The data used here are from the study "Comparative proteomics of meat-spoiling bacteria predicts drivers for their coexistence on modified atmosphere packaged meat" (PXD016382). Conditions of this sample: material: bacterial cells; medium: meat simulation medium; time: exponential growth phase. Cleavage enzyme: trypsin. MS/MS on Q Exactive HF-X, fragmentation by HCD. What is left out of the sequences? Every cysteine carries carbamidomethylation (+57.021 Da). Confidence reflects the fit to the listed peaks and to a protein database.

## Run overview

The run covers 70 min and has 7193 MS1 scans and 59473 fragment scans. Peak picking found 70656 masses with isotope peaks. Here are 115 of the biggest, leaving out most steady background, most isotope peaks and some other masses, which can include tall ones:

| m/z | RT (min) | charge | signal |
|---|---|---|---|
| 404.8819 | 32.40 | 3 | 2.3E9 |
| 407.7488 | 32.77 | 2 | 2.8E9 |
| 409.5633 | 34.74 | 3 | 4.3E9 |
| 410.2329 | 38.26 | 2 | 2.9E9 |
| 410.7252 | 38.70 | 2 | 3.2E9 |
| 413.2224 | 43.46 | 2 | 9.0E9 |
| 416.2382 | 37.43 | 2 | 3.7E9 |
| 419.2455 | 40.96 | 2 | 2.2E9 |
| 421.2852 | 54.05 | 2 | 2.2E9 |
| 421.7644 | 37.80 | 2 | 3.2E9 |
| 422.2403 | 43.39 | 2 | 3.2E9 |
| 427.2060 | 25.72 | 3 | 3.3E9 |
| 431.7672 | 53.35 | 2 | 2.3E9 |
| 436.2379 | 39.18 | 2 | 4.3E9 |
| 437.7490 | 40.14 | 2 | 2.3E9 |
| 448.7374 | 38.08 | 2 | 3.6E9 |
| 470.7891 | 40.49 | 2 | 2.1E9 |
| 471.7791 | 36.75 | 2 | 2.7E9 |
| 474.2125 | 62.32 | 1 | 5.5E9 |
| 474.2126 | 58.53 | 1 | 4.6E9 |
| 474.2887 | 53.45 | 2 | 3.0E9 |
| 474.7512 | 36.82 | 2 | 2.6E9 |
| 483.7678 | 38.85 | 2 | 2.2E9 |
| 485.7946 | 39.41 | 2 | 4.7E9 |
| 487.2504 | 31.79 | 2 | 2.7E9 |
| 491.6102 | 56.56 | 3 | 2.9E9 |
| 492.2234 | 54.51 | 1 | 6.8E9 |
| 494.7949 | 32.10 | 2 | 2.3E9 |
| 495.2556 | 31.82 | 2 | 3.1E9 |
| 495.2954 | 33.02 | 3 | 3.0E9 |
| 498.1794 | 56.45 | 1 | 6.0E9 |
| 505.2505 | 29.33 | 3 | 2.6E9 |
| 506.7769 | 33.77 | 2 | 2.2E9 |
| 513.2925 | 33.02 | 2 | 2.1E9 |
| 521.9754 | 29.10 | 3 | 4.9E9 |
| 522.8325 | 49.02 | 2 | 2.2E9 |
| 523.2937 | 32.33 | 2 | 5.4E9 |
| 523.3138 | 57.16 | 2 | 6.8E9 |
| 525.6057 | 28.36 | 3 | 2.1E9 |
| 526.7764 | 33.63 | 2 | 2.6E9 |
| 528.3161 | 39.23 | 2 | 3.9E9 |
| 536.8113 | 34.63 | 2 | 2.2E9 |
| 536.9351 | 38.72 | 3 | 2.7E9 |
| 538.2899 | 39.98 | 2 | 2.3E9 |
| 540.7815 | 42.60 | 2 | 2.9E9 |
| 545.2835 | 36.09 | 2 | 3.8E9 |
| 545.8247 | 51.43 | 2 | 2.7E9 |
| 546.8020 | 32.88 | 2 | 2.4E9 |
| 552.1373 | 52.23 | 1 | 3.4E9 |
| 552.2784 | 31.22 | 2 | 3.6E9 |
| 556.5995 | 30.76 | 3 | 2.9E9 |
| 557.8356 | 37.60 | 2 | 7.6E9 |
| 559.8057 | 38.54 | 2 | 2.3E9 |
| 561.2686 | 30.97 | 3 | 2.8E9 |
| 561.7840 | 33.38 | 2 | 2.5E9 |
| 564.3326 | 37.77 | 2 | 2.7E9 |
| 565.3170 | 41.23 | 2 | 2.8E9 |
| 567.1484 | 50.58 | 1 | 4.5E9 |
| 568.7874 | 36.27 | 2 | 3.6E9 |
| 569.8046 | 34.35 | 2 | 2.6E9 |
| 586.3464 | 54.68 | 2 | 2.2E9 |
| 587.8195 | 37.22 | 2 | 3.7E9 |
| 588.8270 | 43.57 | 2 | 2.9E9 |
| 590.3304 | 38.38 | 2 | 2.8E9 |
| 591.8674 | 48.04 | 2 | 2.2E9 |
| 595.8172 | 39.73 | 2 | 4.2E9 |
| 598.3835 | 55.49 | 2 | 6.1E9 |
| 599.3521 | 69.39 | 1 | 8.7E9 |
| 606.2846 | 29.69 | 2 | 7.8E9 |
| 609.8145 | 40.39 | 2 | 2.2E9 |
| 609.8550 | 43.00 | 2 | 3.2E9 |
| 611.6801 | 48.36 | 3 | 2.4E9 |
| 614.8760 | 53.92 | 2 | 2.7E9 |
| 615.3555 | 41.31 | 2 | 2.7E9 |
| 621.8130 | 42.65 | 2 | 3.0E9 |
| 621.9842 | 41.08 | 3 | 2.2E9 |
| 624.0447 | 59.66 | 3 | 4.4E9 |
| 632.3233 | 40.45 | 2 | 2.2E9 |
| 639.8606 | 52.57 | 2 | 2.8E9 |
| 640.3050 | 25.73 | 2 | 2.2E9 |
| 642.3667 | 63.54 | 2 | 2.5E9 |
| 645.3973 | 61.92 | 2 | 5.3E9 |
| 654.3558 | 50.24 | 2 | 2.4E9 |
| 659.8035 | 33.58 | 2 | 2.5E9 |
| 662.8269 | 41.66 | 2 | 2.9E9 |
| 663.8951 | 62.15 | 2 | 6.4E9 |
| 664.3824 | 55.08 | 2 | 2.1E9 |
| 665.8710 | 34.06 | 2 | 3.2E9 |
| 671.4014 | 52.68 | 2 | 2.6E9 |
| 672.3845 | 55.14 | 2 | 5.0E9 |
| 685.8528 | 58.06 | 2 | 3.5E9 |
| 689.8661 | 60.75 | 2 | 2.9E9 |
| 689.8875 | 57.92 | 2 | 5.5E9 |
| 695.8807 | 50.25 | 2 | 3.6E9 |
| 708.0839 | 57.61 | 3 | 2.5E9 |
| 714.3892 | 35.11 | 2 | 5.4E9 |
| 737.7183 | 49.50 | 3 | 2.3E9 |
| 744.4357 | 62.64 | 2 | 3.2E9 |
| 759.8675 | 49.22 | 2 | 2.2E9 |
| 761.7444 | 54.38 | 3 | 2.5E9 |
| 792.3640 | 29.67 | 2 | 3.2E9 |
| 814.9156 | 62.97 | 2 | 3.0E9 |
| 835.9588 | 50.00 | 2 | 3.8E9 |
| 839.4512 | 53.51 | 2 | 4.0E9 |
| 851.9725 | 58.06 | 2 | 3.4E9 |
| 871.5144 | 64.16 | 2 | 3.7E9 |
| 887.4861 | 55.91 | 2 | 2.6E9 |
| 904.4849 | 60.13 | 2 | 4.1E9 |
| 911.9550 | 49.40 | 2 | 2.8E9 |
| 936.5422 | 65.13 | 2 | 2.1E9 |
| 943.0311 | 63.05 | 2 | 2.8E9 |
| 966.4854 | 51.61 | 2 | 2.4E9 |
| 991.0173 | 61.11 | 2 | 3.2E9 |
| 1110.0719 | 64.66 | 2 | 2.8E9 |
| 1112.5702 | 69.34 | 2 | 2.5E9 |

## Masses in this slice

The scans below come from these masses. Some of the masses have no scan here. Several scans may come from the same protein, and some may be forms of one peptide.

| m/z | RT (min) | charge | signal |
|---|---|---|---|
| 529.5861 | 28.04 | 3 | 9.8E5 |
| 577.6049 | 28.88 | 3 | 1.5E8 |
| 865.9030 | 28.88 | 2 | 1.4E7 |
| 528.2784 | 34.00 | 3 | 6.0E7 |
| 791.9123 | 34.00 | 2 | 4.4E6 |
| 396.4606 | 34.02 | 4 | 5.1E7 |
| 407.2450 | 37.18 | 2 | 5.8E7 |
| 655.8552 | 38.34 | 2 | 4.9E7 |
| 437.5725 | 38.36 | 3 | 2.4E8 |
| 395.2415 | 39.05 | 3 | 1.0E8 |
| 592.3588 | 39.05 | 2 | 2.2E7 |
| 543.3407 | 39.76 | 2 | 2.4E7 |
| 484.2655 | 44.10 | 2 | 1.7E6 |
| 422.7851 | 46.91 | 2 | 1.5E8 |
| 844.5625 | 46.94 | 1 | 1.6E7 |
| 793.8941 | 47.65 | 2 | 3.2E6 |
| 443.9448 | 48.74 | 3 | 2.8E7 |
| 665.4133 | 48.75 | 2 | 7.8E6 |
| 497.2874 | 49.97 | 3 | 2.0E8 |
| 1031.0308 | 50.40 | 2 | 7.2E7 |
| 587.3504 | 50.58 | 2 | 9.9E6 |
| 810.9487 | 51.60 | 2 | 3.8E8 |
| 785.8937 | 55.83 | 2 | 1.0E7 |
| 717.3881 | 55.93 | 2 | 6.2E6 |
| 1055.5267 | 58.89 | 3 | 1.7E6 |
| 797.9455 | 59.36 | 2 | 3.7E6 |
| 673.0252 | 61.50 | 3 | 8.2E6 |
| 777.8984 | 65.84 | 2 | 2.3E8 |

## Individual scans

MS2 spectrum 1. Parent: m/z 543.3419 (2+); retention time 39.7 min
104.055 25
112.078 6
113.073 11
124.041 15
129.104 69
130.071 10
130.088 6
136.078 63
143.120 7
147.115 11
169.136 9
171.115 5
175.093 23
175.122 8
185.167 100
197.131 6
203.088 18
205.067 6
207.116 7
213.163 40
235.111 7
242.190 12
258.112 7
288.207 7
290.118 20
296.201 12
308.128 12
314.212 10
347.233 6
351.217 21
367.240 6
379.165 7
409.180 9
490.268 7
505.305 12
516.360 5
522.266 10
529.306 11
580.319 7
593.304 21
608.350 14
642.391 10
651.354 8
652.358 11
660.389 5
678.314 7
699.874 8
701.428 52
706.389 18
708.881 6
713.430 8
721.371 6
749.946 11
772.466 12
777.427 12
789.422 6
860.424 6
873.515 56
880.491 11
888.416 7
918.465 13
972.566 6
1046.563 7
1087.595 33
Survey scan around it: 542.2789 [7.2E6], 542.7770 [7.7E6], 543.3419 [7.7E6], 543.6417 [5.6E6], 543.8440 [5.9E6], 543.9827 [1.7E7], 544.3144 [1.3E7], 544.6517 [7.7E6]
Fragment assignments: y1+ at 147.115, y3+ at 347.233, y5+ at 505.305, y7+ at 701.428, y7++ at 351.217, y8+ at 772.466, y9+ at 873.515, b2+ at 213.163, b3+ at 314.212, y1-H2O+ at 129.104, y1-NH3+ at 130.088, y2-H2O+ at 242.190, b3-H2O+ at 296.201, b4-H2O+ at 367.240, a2+ at 185.167
Putative IDs:
#1 LVTAPVGTSLK | near certain
Source protein: Inosine-5'-monophosphate dehydrogenase (guaB, A0A2R8A4L3)
Apparently also in the isolation window: GSYALALM[+15.9949]DK, charge 2, m/z 542.78; its peaks: b3+ at 308.128, b4+ at 379.165, y3+ at 409.180, y4+ at 522.266, y5+ at 593.304, y6+ at 706.389, y7+ at 777.427

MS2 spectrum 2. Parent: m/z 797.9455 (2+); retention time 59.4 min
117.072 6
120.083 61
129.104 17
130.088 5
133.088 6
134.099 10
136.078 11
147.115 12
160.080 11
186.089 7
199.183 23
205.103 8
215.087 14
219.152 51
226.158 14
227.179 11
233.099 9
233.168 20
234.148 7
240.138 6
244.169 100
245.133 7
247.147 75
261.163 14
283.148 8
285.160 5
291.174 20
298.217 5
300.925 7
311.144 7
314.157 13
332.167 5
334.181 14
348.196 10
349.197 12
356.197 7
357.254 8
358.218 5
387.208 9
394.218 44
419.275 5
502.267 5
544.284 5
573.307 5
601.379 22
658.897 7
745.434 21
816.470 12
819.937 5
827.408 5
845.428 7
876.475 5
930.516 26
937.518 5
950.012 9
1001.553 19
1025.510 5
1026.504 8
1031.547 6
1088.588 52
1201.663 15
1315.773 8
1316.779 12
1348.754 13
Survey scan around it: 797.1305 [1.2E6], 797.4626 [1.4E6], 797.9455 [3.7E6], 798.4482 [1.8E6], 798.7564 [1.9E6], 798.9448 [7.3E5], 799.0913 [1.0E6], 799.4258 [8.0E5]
Fragment assignments: y1+ at 147.115, y2+ at 244.169, y3+ at 357.254, y5+ at 601.379, y7+ at 745.434, y8+ at 816.470, y9+ at 930.516, y10+ at 1001.553, y11+ at 1088.588, y12+ at 1201.663, y13+ at 1348.754, b2+ at 247.147, b3+ at 394.218, y1-H2O+ at 129.104, y1-NH3+ at 130.088, y2-H2O+ at 226.158, a2+ at 219.152, internal AN at 186.089, internal FL-CO at 233.168, internal PF at 245.133, internal FL at 261.163, internal SPF-H2O at 314.157, internal SPF at 332.167, internal FLS at 348.196, internal PFI at 358.218, imm. F at 120.083
Putative IDs:
#1 FVFLSANAGSPFIPK | near certain
Source protein: NAD-dependent epimerase/dehydratase domain-containing protein (CKN69_05875, A0A7Z8CZR3)

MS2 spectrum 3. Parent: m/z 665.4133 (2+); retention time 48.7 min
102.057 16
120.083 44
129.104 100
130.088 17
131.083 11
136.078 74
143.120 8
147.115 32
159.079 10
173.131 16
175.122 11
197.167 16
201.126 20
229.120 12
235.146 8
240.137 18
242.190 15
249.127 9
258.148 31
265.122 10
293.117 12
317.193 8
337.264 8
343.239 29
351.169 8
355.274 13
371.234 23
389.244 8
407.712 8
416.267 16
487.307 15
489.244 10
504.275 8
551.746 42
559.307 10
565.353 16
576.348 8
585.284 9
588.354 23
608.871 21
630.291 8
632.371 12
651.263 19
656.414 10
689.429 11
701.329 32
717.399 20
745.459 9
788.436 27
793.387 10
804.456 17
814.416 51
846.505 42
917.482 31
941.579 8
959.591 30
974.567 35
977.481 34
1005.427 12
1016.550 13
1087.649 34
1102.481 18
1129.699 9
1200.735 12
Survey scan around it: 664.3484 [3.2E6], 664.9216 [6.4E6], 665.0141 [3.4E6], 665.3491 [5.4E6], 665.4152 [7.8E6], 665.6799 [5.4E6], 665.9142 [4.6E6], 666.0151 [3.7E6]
Fragment assignments: y1+ at 147.115, y3+ at 389.244, y4+ at 504.275, y5+ at 632.371, y6+ at 745.459, y7+ at 846.505, y8+ at 959.591, y10+ at 1129.699, y10++ at 565.353, y11++ at 608.871, b2+ at 201.126, b3+ at 258.148, b4+ at 371.234, b9+ at 941.579, y1-H2O+ at 129.104, y1-NH3+ at 130.088, b3-H2O+ at 240.137, a2+ at 173.131, a4+ at 343.239, imm. E at 102.057
Putative IDs:
#1 LSGLITIKDIEK | near certain
Source protein: Inosine-5'-monophosphate dehydrogenase (guaB, A0A2R8A4L3)
Apparently also in the isolation window: KLIGIDLGGTTIK, charge 2, m/z 664.92; its peaks: b2+ at 242.190, b3+ at 355.274, y7+ at 689.429, y8+ at 804.456, y10+ at 974.567, y11+ at 1087.649, y12+ at 1200.735

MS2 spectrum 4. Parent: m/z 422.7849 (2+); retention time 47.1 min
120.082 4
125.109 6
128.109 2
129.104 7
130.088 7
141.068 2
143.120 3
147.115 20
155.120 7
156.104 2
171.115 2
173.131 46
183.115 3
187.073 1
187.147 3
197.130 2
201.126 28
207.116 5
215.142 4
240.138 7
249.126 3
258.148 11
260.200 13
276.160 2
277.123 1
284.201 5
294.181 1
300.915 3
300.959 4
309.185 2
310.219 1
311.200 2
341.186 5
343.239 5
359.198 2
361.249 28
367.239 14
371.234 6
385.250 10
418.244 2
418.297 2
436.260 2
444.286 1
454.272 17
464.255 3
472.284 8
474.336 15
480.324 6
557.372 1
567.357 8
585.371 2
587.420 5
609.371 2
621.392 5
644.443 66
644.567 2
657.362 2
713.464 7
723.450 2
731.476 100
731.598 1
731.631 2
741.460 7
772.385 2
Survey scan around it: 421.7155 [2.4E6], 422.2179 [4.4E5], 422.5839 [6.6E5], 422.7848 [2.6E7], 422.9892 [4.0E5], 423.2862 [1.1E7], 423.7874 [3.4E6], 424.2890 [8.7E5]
Relative to scan 3, this peptide measures about 485.26 Da lighter. The peaks in common include scan 3's b2+, b3+, b4+ and y1+. Moved by the same mass: scan 3's y6+ to 260.200 (y2+ here), y7+ to 361.249 (y3+ here), y8+ to 474.336 (y4+ here), y10+ to 644.443 (y6+ here).
Fragment assignments: y1+ at 147.115, y2+ at 260.200, y3+ at 361.249, y4+ at 474.336, y5+ at 587.420, y6+ at 644.443, y7+ at 731.476, b2+ at 201.126, b3+ at 258.148, b4+ at 371.234, b6+ at 585.371, y1-H2O+ at 129.104, y1-NH3+ at 130.088, y3-H2O+ at 343.239, y7-H2O+ at 713.464, b2-H2O+ at 183.115, b3-H2O+ at 240.138, b6-H2O+ at 567.357, a2+ at 173.131, a6+ at 557.372, internal GL-CO at 143.120, internal GL at 171.115, internal IT-CO at 187.147, internal IT-H2O at 197.130, internal IT at 215.142, internal GLI at 284.201, internal GLIT at 385.250
Putative IDs:
#1 LSGLITIK | near certain
Source protein: Inosine-5'-monophosphate dehydrogenase (guaB, A0A2R8A4L3)

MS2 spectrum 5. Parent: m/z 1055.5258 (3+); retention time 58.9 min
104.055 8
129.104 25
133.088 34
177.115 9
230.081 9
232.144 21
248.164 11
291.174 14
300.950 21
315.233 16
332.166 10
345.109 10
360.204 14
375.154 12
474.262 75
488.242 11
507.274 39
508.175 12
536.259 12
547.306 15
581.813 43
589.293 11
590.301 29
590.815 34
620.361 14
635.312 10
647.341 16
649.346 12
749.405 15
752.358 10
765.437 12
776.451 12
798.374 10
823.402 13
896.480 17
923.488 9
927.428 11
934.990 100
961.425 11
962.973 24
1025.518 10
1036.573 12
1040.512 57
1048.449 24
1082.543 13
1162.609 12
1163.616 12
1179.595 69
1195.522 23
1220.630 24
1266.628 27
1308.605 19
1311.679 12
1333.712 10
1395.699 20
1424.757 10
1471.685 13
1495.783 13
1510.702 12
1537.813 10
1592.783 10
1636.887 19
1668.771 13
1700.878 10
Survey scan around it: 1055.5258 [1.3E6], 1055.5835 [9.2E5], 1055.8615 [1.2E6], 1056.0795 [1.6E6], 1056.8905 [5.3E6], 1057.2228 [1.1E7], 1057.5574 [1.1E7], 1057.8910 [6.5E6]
Fragment assignments: y2+ at 232.144, y3+ at 360.204, y4+ at 507.274, y5+ at 620.361, y6+ at 749.405, y7+ at 896.480, y8+ at 1025.518, y9+ at 1082.543, y10+ at 1179.595, y10++ at 590.301, y11+ at 1266.628, y13+ at 1510.702, y15+ at 1668.771, b9+ at 776.451, b10+ at 923.488, b11+ at 1036.573, b12++ at 547.306, b13++ at 590.815, b14+ at 1311.679, b15+ at 1424.757, b16+ at 1495.783, b13-H2O+ at 1162.609, b13-H2O++ at 581.813, b14-H2O++ at 647.341, internal SML at 332.166, imm. M at 104.055, b13-H2O+ M+1 at 1163.616
Putative IDs:
#1 ALAAGGHVVM[+15.9949]LGSMLAGTDESPGEFEIFQGR picked at isotope +1 | near certain
Source protein: Inosine-5'-monophosphate dehydrogenase (guaB, A0A2R8A4L3)

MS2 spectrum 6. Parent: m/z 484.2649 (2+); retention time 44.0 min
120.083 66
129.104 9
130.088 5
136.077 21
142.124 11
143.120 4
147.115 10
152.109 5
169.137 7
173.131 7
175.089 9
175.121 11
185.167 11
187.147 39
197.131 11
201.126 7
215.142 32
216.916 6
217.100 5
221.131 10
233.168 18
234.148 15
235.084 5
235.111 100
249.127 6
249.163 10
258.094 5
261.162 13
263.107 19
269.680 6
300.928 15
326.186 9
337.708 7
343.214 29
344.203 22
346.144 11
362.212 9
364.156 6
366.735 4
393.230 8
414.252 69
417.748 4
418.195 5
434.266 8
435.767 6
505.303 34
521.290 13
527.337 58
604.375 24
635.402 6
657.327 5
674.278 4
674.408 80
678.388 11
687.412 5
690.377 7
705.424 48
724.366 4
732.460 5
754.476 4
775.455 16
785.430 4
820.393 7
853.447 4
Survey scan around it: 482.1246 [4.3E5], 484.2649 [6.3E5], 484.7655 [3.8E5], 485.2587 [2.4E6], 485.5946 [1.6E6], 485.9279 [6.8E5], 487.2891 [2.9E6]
Fragment assignments: y1+ at 147.115, y2+ at 234.148, y4+ at 434.266, y5+ at 505.303, y6+ at 604.375, y7+ at 705.424, b2+ at 263.107, b3+ at 364.156, y1-H2O+ at 129.104, y1-NH3+ at 130.088, y7-H2O+ at 687.412, y8-H2O++ at 417.748, b3-H2O+ at 346.144, a2+ at 235.111, imm. F at 120.083
Putative IDs:
#1 DFTVASLSK | near certain
Source protein: NAD-dependent epimerase/dehydratase domain-containing protein (CKN69_05875, A0A7Z8CZR3)
Apparently also in the isolation window: ELREEYLQAFR, charge 3, m/z 485.26; its peaks: y1+ at 175.121, y3+ at 393.230, y4+ at 521.290, b5+ at 657.327, b6+ at 820.393

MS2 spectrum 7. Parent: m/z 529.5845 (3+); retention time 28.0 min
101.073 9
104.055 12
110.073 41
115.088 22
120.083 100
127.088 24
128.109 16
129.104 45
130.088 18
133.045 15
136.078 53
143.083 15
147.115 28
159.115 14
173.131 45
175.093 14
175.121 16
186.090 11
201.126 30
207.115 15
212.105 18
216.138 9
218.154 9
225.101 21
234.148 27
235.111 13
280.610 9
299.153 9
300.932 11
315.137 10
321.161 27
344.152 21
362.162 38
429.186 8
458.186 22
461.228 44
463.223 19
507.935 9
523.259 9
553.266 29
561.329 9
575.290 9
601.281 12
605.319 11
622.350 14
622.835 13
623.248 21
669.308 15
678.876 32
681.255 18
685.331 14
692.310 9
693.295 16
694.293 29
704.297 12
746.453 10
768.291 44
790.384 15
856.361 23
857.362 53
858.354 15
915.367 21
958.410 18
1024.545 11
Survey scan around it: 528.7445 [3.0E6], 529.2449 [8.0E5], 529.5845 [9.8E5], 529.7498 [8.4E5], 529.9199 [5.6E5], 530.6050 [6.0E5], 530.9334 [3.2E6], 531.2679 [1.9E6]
Fragment assignments: y1+ at 147.115, y4+ at 461.228, y8+ at 790.384, b5+ at 669.308, y1-NH3+ at 130.088, imm. F at 120.083, imm. Y at 136.078
Putative IDs:
#1 SDRYFQGGTNEANK | long shot
Source protein: Inosine-5'-monophosphate dehydrogenase (guaB, A0A2R8A4L3), if the peptide is right

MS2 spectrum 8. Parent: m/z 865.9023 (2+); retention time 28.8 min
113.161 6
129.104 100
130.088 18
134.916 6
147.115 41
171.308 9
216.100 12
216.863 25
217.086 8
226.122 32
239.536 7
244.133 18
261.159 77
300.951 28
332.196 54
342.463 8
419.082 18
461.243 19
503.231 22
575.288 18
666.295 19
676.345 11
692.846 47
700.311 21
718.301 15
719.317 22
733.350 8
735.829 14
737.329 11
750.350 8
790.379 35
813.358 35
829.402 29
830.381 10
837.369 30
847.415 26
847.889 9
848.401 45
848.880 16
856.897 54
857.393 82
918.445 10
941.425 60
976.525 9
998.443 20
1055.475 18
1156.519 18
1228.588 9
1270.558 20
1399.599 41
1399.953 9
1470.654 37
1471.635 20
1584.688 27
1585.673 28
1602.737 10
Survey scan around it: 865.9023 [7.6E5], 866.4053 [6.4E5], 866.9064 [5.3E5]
Fragment assignments: y1+ at 147.115, y2+ at 261.159, y3+ at 332.196, y4+ at 461.243, y5+ at 575.288, y6+ at 676.345, y7+ at 733.350, y8+ at 790.379, y9+ at 918.445, y11+ at 1228.588, y12++ at 692.846, y13++ at 750.350, b5+ at 503.231, b6+ at 666.295, b7+ at 813.358, b8+ at 941.425, b9+ at 998.443, b10+ at 1055.475, b11+ at 1156.519, b12+ at 1270.558, b13+ at 1399.599, b13++ at 700.311, b14+ at 1470.654, b14++ at 735.829, b15+ at 1584.688, y1-H2O+ at 129.104, y1-NH3+ at 130.088, y2-NH3+ at 244.133, precursor-H2O++ at 856.897, precursor-NH3++ at 857.393, internal TN at 216.100
Putative IDs:
#1 GSSDRYFQGGTNEANK | near certain
Source protein: Inosine-5'-monophosphate dehydrogenase (guaB, A0A2R8A4L3)

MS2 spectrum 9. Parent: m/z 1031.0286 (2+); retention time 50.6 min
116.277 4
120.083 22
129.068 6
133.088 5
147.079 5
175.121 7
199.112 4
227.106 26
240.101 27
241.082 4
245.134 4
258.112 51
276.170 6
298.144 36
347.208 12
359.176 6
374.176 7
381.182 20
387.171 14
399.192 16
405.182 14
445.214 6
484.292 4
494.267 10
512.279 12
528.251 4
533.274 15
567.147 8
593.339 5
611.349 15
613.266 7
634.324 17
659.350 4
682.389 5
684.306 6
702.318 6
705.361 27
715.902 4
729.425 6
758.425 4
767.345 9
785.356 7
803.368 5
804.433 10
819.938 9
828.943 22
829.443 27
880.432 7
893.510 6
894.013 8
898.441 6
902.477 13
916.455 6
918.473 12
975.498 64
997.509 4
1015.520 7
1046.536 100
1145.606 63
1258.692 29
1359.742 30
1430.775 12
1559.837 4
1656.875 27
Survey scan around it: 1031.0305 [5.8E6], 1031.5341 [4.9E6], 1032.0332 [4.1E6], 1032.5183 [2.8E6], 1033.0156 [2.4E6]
Fragment assignments: y1+ at 175.121, y2+ at 276.170, y3+ at 347.208, y5+ at 533.274, y6+ at 634.324, y7+ at 705.361, y8+ at 804.433, y9+ at 918.473, y10+ at 975.498, y11+ at 1046.536, y12+ at 1145.606, y13+ at 1258.692, y14+ at 1359.742, y15+ at 1430.775, y17+ at 1656.875, y17++ at 828.943, y18++ at 902.477, b2+ at 258.112, b3+ at 405.182, b6+ at 702.318, b7+ at 803.368, b8+ at 916.455, b9+ at 1015.520, y17-H2O++ at 819.938, b2-H2O+ at 240.101, b2-NH3+ at 241.082, b3-H2O+ at 387.171, b5-H2O+ at 613.266, b6-H2O+ at 684.306, b7-H2O+ at 785.356, b8-H2O+ at 898.441, b9-H2O+ at 997.509, internal AG at 129.068, internal PE-CO at 199.112, internal PE at 227.106, internal FP at 245.134, internal PEA at 298.144, internal FPE at 374.176, internal PEAT at 399.192, internal FPEA at 445.214, internal PEATL at 512.279, internal PEATLV at 611.349, imm. F at 120.083, y17++ M+1 at 829.443
Putative IDs:
#1 EQFPEATLVAGNVATGEATR | near certain
Source protein: Inosine-5'-monophosphate dehydrogenase (guaB, A0A2R8A4L3)

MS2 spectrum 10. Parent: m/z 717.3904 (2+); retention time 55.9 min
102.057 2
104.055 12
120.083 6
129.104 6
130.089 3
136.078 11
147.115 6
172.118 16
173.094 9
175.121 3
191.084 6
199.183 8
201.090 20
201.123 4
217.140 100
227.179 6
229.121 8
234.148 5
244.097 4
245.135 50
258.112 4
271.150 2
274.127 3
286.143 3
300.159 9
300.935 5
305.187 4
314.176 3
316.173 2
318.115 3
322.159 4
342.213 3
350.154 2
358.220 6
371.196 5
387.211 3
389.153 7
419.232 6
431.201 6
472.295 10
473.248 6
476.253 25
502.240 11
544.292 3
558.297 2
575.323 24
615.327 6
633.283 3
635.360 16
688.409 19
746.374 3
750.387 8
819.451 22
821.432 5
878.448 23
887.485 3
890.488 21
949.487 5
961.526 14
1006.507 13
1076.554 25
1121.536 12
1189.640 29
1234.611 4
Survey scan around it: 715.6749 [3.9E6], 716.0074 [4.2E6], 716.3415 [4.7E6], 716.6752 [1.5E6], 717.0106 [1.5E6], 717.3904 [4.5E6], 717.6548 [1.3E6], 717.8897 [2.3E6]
Fragment assignments: y1+ at 147.115, y2+ at 234.148, y3+ at 305.187, y4+ at 419.232, y5+ at 476.253, y6+ at 575.323, y7+ at 688.409, y8+ at 819.451, y9+ at 890.488, y10+ at 961.526, y11+ at 1076.554, y12+ at 1189.640, b2+ at 245.135, b3+ at 358.220, b4+ at 473.248, b5+ at 544.292, b6+ at 615.327, b7+ at 746.374, y1-H2O+ at 129.104, y1-NH3+ at 130.089, y6-NH3+ at 558.297, a2+ at 217.140, internal IL-CO at 199.183, internal IL at 227.179, internal LD at 229.121, internal DAA at 258.112, internal AAM at 274.127, internal LDA at 300.159, internal AMI at 316.173, internal LDAA at 371.196, internal AAMI at 387.211, internal DAAM at 389.153, imm. M at 104.055
Putative IDs:
#1 MILDAAMIVGNASK | near certain
Source protein: NAD-dependent epimerase/dehydratase domain-containing protein (CKN69_05875, A0A7Z8CZR3)

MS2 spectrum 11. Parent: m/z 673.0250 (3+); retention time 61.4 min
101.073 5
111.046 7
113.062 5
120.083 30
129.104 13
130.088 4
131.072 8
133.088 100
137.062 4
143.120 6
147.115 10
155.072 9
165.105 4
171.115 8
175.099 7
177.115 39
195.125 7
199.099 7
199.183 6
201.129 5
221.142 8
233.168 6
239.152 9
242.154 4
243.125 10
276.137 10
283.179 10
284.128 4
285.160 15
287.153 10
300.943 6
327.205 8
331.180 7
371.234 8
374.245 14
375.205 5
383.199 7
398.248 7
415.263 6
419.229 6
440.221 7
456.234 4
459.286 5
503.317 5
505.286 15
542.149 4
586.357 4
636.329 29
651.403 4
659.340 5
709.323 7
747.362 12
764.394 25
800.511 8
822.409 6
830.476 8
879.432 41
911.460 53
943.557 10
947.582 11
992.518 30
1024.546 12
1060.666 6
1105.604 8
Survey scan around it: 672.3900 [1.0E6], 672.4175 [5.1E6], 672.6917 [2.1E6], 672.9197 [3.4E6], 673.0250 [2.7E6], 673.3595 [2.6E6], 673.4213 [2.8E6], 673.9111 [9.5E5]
Fragment assignments: y1+ at 147.115, y4+ at 374.245, y5+ at 505.286, y6+ at 636.329, y8+ at 911.460, y8++ at 456.234, y9+ at 1024.546, b2+ at 171.115, b9+ at 879.432, b9++ at 440.221, b10+ at 992.518, b11+ at 1105.604, y1-H2O+ at 129.104, y1-NH3+ at 130.088, a2+ at 143.120, internal FQ at 276.137, imm. Q at 101.073, imm. F at 120.083
Putative IDs:
#1 VAYKGSASDIIFQMMGGLK picked at isotope +1 | near certain
Source protein: Inosine-5'-monophosphate dehydrogenase (guaB, A0A2R8A4L3)

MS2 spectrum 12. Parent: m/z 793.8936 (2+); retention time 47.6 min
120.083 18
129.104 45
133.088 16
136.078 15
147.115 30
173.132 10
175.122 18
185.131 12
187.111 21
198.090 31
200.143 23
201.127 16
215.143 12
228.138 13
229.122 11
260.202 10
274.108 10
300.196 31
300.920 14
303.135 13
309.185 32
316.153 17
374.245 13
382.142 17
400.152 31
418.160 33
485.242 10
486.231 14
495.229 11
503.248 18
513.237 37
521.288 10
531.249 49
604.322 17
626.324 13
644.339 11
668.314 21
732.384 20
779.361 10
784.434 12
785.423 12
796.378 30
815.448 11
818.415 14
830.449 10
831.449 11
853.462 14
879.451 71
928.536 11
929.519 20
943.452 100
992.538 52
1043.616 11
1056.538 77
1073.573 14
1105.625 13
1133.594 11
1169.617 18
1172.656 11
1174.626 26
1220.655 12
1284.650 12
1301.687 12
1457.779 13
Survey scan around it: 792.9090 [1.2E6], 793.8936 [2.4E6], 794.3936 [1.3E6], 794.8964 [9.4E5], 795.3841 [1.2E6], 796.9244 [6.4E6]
Fragment assignments: y1+ at 147.115, y2+ at 260.202, y4+ at 374.245, y5+ at 521.288, y6+ at 668.314, y7+ at 796.378, y8+ at 943.452, y9+ at 1056.538, y10+ at 1169.617, y11+ at 1284.650, b4+ at 303.135, b5+ at 418.160, b6+ at 531.249, b7+ at 644.339, y1-H2O+ at 129.104, y3-NH3+ at 300.196, y6-CH4SO+ at 604.322, y7-CH4SO+ at 732.384, y7-NH3+ at 779.361, y8-CH4SO+ at 879.451, y9-CH4SO+ at 992.538, y10-CH4SO+ at 1105.625, y11-CH4SO+ at 1220.655, b3-H2O+ at 198.090, b5-H2O+ at 400.152, b6-H2O+ at 513.237, b7-H2O+ at 626.324, internal DI-CO at 201.127, internal GGL at 228.138, internal DI at 229.122, internal ASD at 274.108, internal SDI at 316.153, imm. F at 120.083
Putative IDs:
#1 GSASDIIFQM[+15.9949]M[+15.9949]GGLK | near certain
Source protein: Inosine-5'-monophosphate dehydrogenase (guaB, A0A2R8A4L3)

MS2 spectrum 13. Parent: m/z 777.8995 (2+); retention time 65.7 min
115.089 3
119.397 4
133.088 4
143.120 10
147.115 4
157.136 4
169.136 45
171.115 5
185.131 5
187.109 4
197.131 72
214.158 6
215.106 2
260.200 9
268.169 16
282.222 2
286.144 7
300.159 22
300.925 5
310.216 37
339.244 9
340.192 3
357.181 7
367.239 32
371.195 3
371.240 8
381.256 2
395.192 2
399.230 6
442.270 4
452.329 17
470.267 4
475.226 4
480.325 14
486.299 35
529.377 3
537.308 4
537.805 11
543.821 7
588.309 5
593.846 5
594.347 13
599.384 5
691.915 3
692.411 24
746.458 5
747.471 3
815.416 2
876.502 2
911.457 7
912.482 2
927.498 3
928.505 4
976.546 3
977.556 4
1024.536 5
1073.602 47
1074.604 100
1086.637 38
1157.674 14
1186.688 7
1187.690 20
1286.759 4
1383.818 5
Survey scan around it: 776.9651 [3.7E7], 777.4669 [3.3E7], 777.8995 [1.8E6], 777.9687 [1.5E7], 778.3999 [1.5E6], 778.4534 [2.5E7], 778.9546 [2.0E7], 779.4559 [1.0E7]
Relative to scan 12, this peptide measures about 31.99 Da lighter. Shared peaks include that scan's y1+ and y2+. Moved by the same mass: that scan's y8+ to 911.457, y9+ to 1024.536.
Fragment assignments: y1+ at 147.115, y2+ at 260.200, y8+ at 911.457, y9+ at 1024.536
Putative IDs:
#1 GSASDIIFQMMGGLK | very likely
Source protein: Inosine-5'-monophosphate dehydrogenase (guaB, A0A2R8A4L3)

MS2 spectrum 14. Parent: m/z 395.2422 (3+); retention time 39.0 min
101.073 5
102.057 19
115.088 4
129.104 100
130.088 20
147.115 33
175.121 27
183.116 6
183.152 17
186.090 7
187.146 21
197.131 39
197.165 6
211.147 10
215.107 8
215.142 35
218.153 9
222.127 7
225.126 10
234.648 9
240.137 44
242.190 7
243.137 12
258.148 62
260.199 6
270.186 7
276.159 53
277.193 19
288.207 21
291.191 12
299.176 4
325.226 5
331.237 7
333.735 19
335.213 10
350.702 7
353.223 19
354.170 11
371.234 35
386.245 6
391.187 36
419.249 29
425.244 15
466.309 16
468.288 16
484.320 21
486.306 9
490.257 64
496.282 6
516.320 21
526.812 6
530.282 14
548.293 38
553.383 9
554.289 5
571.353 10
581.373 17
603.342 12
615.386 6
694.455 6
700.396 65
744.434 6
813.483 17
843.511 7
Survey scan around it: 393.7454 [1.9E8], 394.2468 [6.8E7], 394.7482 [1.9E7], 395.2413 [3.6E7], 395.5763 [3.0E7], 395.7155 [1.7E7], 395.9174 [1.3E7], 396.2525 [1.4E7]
Fragment assignments: y1+ at 147.115, y2+ at 276.159, y3+ at 391.187, y4+ at 490.257, y5+ at 603.342, y6+ at 700.396, y6++ at 350.702, y7+ at 813.483, b2+ at 243.137, b3+ at 371.234, b4+ at 484.320, b5+ at 581.373, b5++ at 291.191, b6+ at 694.455, y1-H2O+ at 129.104, y1-NH3+ at 130.088, y2-H2O+ at 258.148, y9-H2O++ at 526.812, b2-H2O+ at 225.126, b3-H2O+ at 353.223, b4-H2O+ at 466.309, a2+ at 215.142, internal LP-CO at 183.152, internal LP at 211.147, internal VD at 215.107, internal KL at 242.190, internal PIVD at 425.244, internal EKLP at 468.288, internal PIVDE at 554.289, imm. E at 102.057
Putative IDs:
#1 IEKLPIVDEK | near certain
Source protein: Inosine-5'-monophosphate dehydrogenase (guaB, A0A2R8A4L3)
Apparently also in the isolation window: TLKVEVGQLAK, charge 3, m/z 395.92; its peaks: y2+ at 218.153, y3+ at 331.237, y5+ at 516.320, b5+ at 571.353, y7+ at 744.434

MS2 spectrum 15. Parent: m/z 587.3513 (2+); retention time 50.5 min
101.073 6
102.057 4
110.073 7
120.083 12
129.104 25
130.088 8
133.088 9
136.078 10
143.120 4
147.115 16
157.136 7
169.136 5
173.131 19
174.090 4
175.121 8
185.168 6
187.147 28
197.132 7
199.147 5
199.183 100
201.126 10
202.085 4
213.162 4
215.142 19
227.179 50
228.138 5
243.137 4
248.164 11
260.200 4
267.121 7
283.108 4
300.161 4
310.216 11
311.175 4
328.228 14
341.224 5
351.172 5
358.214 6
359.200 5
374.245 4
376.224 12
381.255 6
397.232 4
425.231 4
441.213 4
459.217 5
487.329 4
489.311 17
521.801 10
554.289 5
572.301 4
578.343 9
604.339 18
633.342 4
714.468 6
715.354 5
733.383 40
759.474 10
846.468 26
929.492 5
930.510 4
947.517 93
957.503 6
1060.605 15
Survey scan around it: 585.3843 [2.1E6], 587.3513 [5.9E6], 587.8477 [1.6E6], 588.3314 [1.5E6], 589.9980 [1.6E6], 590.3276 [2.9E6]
Fragment assignments: y1+ at 147.115, y2+ at 248.164, y3+ at 376.224, y4+ at 489.311, y5+ at 604.339, y6+ at 733.383, y7+ at 846.468, y8+ at 947.517, y9+ at 1060.605, b2+ at 227.179, b3+ at 328.228, y1-H2O+ at 129.104, y1-NH3+ at 130.088, y3-H2O+ at 358.214, y3-NH3+ at 359.200, y9-H2O++ at 521.801, b3-H2O+ at 310.216, a2+ at 199.183, precursor-H2O++ at 578.343, internal LT-CO at 187.147, internal LT-H2O at 197.132, internal LT at 215.142, internal LE at 243.137, internal TLED at 459.217, imm. Q at 101.073, imm. E at 102.057
Putative IDs:
#1 ILTLEDLQTK | near certain
Source protein: NAD-dependent epimerase/dehydratase domain-containing protein (CKN69_05875, A0A7Z8CZR3)

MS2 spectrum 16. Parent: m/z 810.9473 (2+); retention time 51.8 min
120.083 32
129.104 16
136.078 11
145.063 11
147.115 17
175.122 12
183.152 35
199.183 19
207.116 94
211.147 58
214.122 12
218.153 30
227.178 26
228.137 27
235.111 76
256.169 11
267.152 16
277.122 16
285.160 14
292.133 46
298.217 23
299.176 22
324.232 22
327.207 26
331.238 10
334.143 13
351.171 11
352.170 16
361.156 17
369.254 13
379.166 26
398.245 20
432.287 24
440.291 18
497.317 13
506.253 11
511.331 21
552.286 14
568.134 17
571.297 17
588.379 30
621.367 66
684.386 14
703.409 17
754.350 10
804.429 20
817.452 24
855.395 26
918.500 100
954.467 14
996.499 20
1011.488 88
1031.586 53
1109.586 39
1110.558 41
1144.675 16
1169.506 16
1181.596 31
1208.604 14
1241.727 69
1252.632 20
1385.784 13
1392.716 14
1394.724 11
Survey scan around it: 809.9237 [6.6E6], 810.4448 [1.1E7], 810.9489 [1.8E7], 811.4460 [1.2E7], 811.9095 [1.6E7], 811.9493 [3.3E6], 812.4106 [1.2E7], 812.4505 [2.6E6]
Fragment assignments: y1+ at 175.122, y4+ at 552.286, y6+ at 754.350, y7+ at 855.395, y8+ at 954.467, y9+ at 1011.488, y10+ at 1110.558, y11+ at 1181.596, y12+ at 1252.632, b2+ at 227.178, b3+ at 298.217, b4+ at 369.254, b5+ at 440.291, b6+ at 511.331, a2+ at 199.183, internal AAA at 214.122, internal AVG at 228.137, internal LAA at 256.169, internal AAAA at 285.160, internal AAVG at 299.176, internal LAAA at 327.207, imm. F at 120.083
Putative IDs:
#1 LLAAAAVGVTSDTFER | near certain
Source protein: Inosine-5'-monophosphate dehydrogenase (guaB, A0A2R8A4L3)

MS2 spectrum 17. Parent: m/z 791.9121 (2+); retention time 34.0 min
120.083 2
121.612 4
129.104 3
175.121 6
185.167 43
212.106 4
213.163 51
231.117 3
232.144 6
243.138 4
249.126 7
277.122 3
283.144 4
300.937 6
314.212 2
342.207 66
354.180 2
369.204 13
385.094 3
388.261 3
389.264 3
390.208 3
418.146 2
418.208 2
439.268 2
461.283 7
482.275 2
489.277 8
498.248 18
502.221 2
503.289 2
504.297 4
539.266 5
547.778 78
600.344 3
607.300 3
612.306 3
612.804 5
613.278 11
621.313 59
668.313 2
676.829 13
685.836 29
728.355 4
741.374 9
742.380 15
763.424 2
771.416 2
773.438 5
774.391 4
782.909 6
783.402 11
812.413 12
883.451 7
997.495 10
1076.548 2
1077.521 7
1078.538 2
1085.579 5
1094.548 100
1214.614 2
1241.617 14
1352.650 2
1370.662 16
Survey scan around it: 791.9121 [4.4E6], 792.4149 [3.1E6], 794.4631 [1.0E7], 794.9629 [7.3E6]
Fragment assignments: y1+ at 175.121, y2+ at 232.144, y3+ at 369.204, y4+ at 498.248, y5+ at 613.278, y6+ at 741.374, y7+ at 812.413, y8+ at 883.451, y9+ at 997.495, y10+ at 1094.548, y10++ at 547.778, y11+ at 1241.617, y11++ at 621.313, y12+ at 1370.662, y12++ at 685.836, y13++ at 742.380, b2+ at 213.163, b3+ at 342.207, b4+ at 489.277, b7+ at 771.416, b10+ at 1085.579, b11+ at 1214.614, y10-H2O+ at 1076.548, y10-NH3+ at 1077.521, y10-NH3++ at 539.266, y11-H2O++ at 612.306, y11-NH3++ at 612.804, y12-H2O+ at 1352.650, y12-H2O++ at 676.829, a2+ at 185.167, a3+ at 314.212, a4+ at 461.283, precursor-H2O++ at 782.909, precursor-NH3++ at 783.402, internal PN at 212.106, internal IE at 243.138, internal EF-CO at 249.126, internal EF at 277.122, internal PNA at 283.144, internal PNAA at 354.180, internal IEF at 390.208, imm. F at 120.083
Putative IDs:
#1 VIEFPNAAKDEHGR | near certain
Source protein: Inosine-5'-monophosphate dehydrogenase (guaB, A0A2R8A4L3)

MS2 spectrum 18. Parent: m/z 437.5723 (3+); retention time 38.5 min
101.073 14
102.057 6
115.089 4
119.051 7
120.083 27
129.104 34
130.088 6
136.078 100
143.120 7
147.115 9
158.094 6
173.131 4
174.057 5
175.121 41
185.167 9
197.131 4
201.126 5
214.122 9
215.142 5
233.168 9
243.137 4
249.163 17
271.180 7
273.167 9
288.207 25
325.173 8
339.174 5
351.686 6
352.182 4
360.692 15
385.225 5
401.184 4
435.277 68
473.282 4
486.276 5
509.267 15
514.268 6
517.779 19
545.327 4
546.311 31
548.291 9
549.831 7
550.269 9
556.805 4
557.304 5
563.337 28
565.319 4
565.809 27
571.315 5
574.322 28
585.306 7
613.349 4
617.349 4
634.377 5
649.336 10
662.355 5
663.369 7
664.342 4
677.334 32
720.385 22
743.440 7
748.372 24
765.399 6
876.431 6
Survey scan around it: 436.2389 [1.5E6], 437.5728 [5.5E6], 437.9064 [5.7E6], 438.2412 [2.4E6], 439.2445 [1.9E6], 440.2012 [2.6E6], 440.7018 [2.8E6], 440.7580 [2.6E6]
Fragment assignments: y1+ at 175.121, y2+ at 288.207, y3+ at 435.277, y4+ at 563.337, y5+ at 634.377, y8++ at 517.779, y9++ at 574.322, b4+ at 548.291, b5+ at 677.334, b5++ at 339.174, b6+ at 748.372, b7+ at 876.431, y1-NH3+ at 158.094, y2-NH3+ at 271.180, y4-H2O+ at 545.327, y4-NH3+ at 546.311, y5-NH3+ at 617.349, y8-NH3++ at 509.267, y9-H2O++ at 565.319, y9-NH3++ at 565.809, a2+ at 249.163, a5+ at 649.336, internal LRD at 385.225, internal RDE at 401.184, internal LRDE at 514.268, imm. Q at 101.073, imm. E at 102.057, imm. F at 120.083, imm. Y at 136.078
Putative IDs:
#1 YLRDEAQFIR | near certain
Source protein: Inosine-5'-monophosphate dehydrogenase (guaB, A0A2R8A4L3)

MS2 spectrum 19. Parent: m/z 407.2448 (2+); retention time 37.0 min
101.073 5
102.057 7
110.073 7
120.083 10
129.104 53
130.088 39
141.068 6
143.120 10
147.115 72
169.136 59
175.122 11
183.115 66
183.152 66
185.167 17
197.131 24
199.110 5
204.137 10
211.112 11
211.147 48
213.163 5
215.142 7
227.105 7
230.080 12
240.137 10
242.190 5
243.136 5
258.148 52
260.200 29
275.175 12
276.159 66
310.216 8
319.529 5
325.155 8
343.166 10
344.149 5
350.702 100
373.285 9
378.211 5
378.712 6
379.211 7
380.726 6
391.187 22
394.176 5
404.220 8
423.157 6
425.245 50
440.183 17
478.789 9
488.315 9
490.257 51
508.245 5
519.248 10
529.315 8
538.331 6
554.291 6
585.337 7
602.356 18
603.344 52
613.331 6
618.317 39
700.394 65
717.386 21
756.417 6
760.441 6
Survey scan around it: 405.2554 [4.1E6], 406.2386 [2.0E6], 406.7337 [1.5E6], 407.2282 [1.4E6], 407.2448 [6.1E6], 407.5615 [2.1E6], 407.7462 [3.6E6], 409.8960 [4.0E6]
Against scan 14, this peptide measures about 370.23 Da lighter. The peaks in common include that scan's y1+, y2+, y3+, y4+, y5+, y6+ and y6++. Moved by the same mass: that scan's b5+ to 211.147 (b2+ here).
Fragment assignments: y1+ at 147.115, y2+ at 276.159, y3+ at 391.187, y4+ at 490.257, y5+ at 603.344, y6+ at 700.394, y6++ at 350.702, b2+ at 211.147, b5+ at 538.331, y1-H2O+ at 129.104, y1-NH3+ at 130.088, y2-H2O+ at 258.148, y5-H2O+ at 585.337, a2+ at 183.152, internal IV-CO at 185.167, internal IV at 213.163, internal PIV at 310.216, internal VDE at 344.149, internal PIVD at 425.245, internal PIVDE at 554.291, imm. E at 102.057
Putative IDs:
#1 LPIVDEK | near certain
Source protein: Inosine-5'-monophosphate dehydrogenase (guaB, A0A2R8A4L3)

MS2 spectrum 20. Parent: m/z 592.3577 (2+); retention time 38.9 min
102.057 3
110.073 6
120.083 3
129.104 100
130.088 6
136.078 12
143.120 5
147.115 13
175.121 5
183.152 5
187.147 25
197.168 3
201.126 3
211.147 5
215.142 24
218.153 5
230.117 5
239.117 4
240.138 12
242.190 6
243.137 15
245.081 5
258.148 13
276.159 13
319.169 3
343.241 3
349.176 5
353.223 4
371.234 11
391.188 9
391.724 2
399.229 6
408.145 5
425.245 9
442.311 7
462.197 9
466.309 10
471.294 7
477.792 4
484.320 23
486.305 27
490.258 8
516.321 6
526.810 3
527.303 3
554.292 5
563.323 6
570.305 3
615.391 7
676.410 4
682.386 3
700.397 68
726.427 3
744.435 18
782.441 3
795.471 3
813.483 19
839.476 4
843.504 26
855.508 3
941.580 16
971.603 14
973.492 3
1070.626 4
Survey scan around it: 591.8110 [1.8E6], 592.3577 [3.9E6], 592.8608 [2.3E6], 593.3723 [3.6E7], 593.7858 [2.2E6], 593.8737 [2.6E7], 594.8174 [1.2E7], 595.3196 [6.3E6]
The same neutral mass as scan 14, at another charge and at about the same time. Shared peaks include scan 14's b3+, b4+, y1+, y2+, y3+, y4+, y6+ and y7+.
Fragment assignments: y1+ at 147.115, y2+ at 276.159, y3+ at 391.188, y4+ at 490.258, y6+ at 700.397, y7+ at 813.483, y8+ at 941.580, y8++ at 471.294, y9+ at 1070.626, b2+ at 243.137, b3+ at 371.234, b4+ at 484.320, y1-H2O+ at 129.104, y1-NH3+ at 130.088, y2-H2O+ at 258.148, y6-H2O+ at 682.386, y7-H2O+ at 795.471, y9-H2O++ at 526.810, y9-NH3++ at 527.303, b3-H2O+ at 353.223, b4-H2O+ at 466.309, a2+ at 215.142, a3+ at 343.241, internal LP-CO at 183.152, internal LP at 211.147, internal KL at 242.190, internal DE at 245.081, internal PIVD at 425.245, internal PIVDE at 554.292, imm. E at 102.057
Putative IDs:
#1 IEKLPIVDEK | near certain
Source protein: Inosine-5'-monophosphate dehydrogenase (guaB, A0A2R8A4L3)

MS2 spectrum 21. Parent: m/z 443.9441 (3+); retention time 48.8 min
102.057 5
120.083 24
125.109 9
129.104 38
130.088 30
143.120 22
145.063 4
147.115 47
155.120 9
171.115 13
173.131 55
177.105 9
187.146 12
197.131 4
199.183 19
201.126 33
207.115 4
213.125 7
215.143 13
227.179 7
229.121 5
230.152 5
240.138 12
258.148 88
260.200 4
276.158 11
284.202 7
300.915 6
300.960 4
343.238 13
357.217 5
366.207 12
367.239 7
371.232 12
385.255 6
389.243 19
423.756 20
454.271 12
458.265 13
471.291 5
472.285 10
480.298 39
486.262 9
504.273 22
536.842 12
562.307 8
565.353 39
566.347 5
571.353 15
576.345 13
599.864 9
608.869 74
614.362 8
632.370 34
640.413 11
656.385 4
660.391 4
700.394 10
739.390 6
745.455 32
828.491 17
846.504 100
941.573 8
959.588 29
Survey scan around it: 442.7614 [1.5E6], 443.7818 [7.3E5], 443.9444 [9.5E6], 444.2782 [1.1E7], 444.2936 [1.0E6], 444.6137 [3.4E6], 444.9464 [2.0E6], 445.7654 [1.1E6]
The same neutral mass as scan 3, in a different charge state and at about the same time. The peaks in common include that scan's y3+, y4+, y5+, y6+, y7+, y8+, y10++ and y11++.
Fragment assignments: y1+ at 147.115, y2+ at 276.158, y3+ at 389.243, y4+ at 504.273, y5+ at 632.370, y6+ at 745.455, y7+ at 846.504, y7++ at 423.756, y8+ at 959.588, y8++ at 480.298, y9++ at 536.842, y10++ at 565.353, y11++ at 608.869, b2+ at 201.126, b3+ at 258.148, b4+ at 371.232, b9+ at 941.573, b9++ at 471.291, y1-H2O+ at 129.104, y1-NH3+ at 130.088, y4-H2O+ at 486.262, y5-H2O+ at 614.362, y7-H2O+ at 828.491, y11-H2O++ at 599.864, b3-H2O+ at 240.138, a2+ at 173.131, a3+ at 230.152, a4+ at 343.238, internal GL-CO at 143.120, internal SG at 145.063, internal GL at 171.115, internal IT-CO at 187.146, internal IT-H2O at 197.131, internal LI-CO at 199.183, internal IT at 215.143, internal LI at 227.179, internal DI at 229.121, internal GLI at 284.202, internal IKD at 357.217, internal TIKD at 458.265, imm. E at 102.057
Putative IDs:
#1 LSGLITIKDIEK | near certain
Source protein: Inosine-5'-monophosphate dehydrogenase (guaB, A0A2R8A4L3)

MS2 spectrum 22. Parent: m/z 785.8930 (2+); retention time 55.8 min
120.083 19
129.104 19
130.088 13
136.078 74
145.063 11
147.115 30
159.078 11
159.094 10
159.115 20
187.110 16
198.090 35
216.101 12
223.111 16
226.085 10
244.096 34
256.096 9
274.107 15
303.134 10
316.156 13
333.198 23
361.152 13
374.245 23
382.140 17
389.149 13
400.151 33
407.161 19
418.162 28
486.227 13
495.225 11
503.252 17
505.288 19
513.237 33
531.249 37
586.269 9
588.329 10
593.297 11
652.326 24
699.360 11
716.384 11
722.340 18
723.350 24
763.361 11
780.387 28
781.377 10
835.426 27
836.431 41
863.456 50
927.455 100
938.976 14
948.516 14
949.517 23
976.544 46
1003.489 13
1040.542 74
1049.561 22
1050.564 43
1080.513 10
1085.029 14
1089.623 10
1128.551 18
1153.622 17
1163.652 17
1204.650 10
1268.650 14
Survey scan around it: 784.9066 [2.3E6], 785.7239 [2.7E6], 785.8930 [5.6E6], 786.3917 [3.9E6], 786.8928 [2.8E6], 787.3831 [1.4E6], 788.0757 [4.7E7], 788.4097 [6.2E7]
Relative to scan 12, the neutral mass is about 16.00 Da lighter. Shared peaks include scan 12's b4+, b5+, b6+, y1+ and y4+. Shifted by that mass: scan 12's y5+ to 505.288, y6+ to 652.326, y7+ to 780.387, y8+ to 927.455, y9+ to 1040.542.
Fragment assignments: y1+ at 147.115, y4+ at 374.245, y5+ at 505.288, y6+ at 652.326, y7+ at 780.387, y8+ at 927.455, y9+ at 1040.542, y10+ at 1153.622, y11+ at 1268.650, b2+ at 145.063, b3+ at 216.101, b4+ at 303.134, b5+ at 418.162, b6+ at 531.249, y1-H2O+ at 129.104, y1-NH3+ at 130.088, y6-CH4SO+ at 588.329, y7-CH4SO+ at 716.384, y7-NH3+ at 763.361, y8-CH4SO+ at 863.456, y9-CH4SO+ at 976.544, y10-CH4SO+ at 1089.623, y11-CH4SO+ at 1204.650, b3-H2O+ at 198.090, b5-H2O+ at 400.151, b6-H2O+ at 513.237, a6+ at 503.252, internal SA at 159.078, internal ASD-H2O at 256.096, internal ASD at 274.107, internal SDI at 316.156, imm. F at 120.083
Putative IDs:
#1 GSASDIIFQM[+15.9949]MGGLK | very likely
Source protein: Inosine-5'-monophosphate dehydrogenase (guaB, A0A2R8A4L3)

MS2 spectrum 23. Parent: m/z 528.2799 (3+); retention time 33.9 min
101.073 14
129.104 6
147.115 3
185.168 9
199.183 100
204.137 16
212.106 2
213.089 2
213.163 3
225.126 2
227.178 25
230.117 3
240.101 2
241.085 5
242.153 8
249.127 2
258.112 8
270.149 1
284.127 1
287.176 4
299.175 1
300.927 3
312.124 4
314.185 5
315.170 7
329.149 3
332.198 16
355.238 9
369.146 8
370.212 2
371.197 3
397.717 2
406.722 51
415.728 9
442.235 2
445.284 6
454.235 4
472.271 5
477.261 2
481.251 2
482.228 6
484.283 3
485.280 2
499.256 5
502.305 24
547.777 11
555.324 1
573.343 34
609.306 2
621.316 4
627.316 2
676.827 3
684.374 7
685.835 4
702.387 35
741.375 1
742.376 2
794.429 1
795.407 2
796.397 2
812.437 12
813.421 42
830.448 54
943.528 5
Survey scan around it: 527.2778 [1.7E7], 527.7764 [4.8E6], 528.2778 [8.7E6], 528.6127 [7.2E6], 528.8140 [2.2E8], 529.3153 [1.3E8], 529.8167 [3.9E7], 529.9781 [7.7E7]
The same neutral mass as scan 17, in a different charge state and at about the same time. Shared peaks include that scan's b2+, y6+, y10++, y11++, y12++ and y13++.
Fragment assignments: y6+ at 741.375, y9++ at 499.256, y10++ at 547.777, y11++ at 621.316, y12++ at 685.835, y13++ at 742.376, b2+ at 213.163, y12-H2O++ at 676.827, b9-NH3++ at 477.261, a2+ at 185.168
Putative IDs:
#1 VIEFPNAAKDEHGR | very likely
Source protein: Inosine-5'-monophosphate dehydrogenase (guaB, A0A2R8A4L3)
Apparently also in the isolation window: LIQEAGLQGK, charge 2, m/z 528.81; its peaks: y1+ at 147.115, y2+ at 204.137, b2+ at 227.178, y3+ at 332.198, b3+ at 355.238, y4+ at 445.284, b4+ at 484.283, y5+ at 502.305, b5+ at 555.324, y6+ at 573.343, y7+ at 702.387, y8+ at 830.448, y9+ at 943.528

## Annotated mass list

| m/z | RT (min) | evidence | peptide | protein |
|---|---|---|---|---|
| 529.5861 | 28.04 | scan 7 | SDRYFQGGTNEANK (only a guess) | guaB, if the peptide is right |
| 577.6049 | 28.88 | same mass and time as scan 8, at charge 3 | GSSDRYFQGGTNEANK | guaB |
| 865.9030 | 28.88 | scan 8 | GSSDRYFQGGTNEANK | guaB |
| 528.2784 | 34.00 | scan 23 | VIEFPNAAKDEHGR | guaB |
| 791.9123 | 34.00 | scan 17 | VIEFPNAAKDEHGR | guaB |
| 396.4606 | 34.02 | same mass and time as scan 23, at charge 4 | VIEFPNAAKDEHGR | guaB |
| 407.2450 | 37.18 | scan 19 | LPIVDEK | guaB |
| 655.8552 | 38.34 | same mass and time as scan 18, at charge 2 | YLRDEAQFIR | guaB |
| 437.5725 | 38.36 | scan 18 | YLRDEAQFIR | guaB |
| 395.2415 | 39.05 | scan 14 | IEKLPIVDEK | guaB |
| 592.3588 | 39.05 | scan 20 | IEKLPIVDEK | guaB |
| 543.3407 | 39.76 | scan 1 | LVTAPVGTSLK | guaB |
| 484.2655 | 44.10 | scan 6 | DFTVASLSK | NAD-dependent epimerase/dehydratase domain-containing protein (A0A7Z8CZR3) |
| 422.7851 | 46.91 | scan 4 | LSGLITIK | guaB |
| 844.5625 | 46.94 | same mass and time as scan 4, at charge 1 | LSGLITIK | guaB |
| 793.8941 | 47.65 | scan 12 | GSASDIIFQM[+15.9949]M[+15.9949]GGLK | guaB |
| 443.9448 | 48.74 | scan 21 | LSGLITIKDIEK | guaB |
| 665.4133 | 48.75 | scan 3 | LSGLITIKDIEK | guaB |
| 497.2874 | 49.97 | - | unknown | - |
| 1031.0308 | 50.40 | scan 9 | EQFPEATLVAGNVATGEATR | guaB |
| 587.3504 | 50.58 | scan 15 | ILTLEDLQTK | NAD-dependent epimerase/dehydratase domain-containing protein (A0A7Z8CZR3) |
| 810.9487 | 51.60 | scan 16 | LLAAAAVGVTSDTFER | guaB |
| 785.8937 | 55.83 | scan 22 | GSASDIIFQM[+15.9949]MGGLK | guaB |
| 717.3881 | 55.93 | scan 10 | MILDAAMIVGNASK | NAD-dependent epimerase/dehydratase domain-containing protein (A0A7Z8CZR3) |
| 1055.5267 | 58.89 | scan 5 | ALAAGGHVVM[+15.9949]LGSMLAGTDESPGEFEIFQGR picked at isotope +1 | guaB |
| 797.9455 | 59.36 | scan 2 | FVFLSANAGSPFIPK | NAD-dependent epimerase/dehydratase domain-containing protein (A0A7Z8CZR3) |
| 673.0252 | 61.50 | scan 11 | VAYKGSASDIIFQMMGGLK picked at isotope +1 | guaB |
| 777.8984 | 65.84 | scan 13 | GSASDIIFQMMGGLK | guaB |

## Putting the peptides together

- Scans 1, 3, 4, 5, 8, 9, 11, 12, 13, 14, 16, 17, 18, 19, 20, 21, 22 and 23: 13 peptides of Inosine-5'-monophosphate dehydrogenase (guaB, A0A2R8A4L3). These scans cover residues 164-174, 185-194, 197-238, 271-290, 355-385, 402-417, 427-445 and 458-467 of its 493 residues. Scan 7 may belong here too.
- Scans 2, 6, 10 and 15: 4 peptides of NAD-dependent epimerase/dehydratase domain-containing protein (CKN69_05875, A0A7Z8CZR3). These scans cover residues 28-36, 95-108, 115-129 and 214-223 of its 224 residues.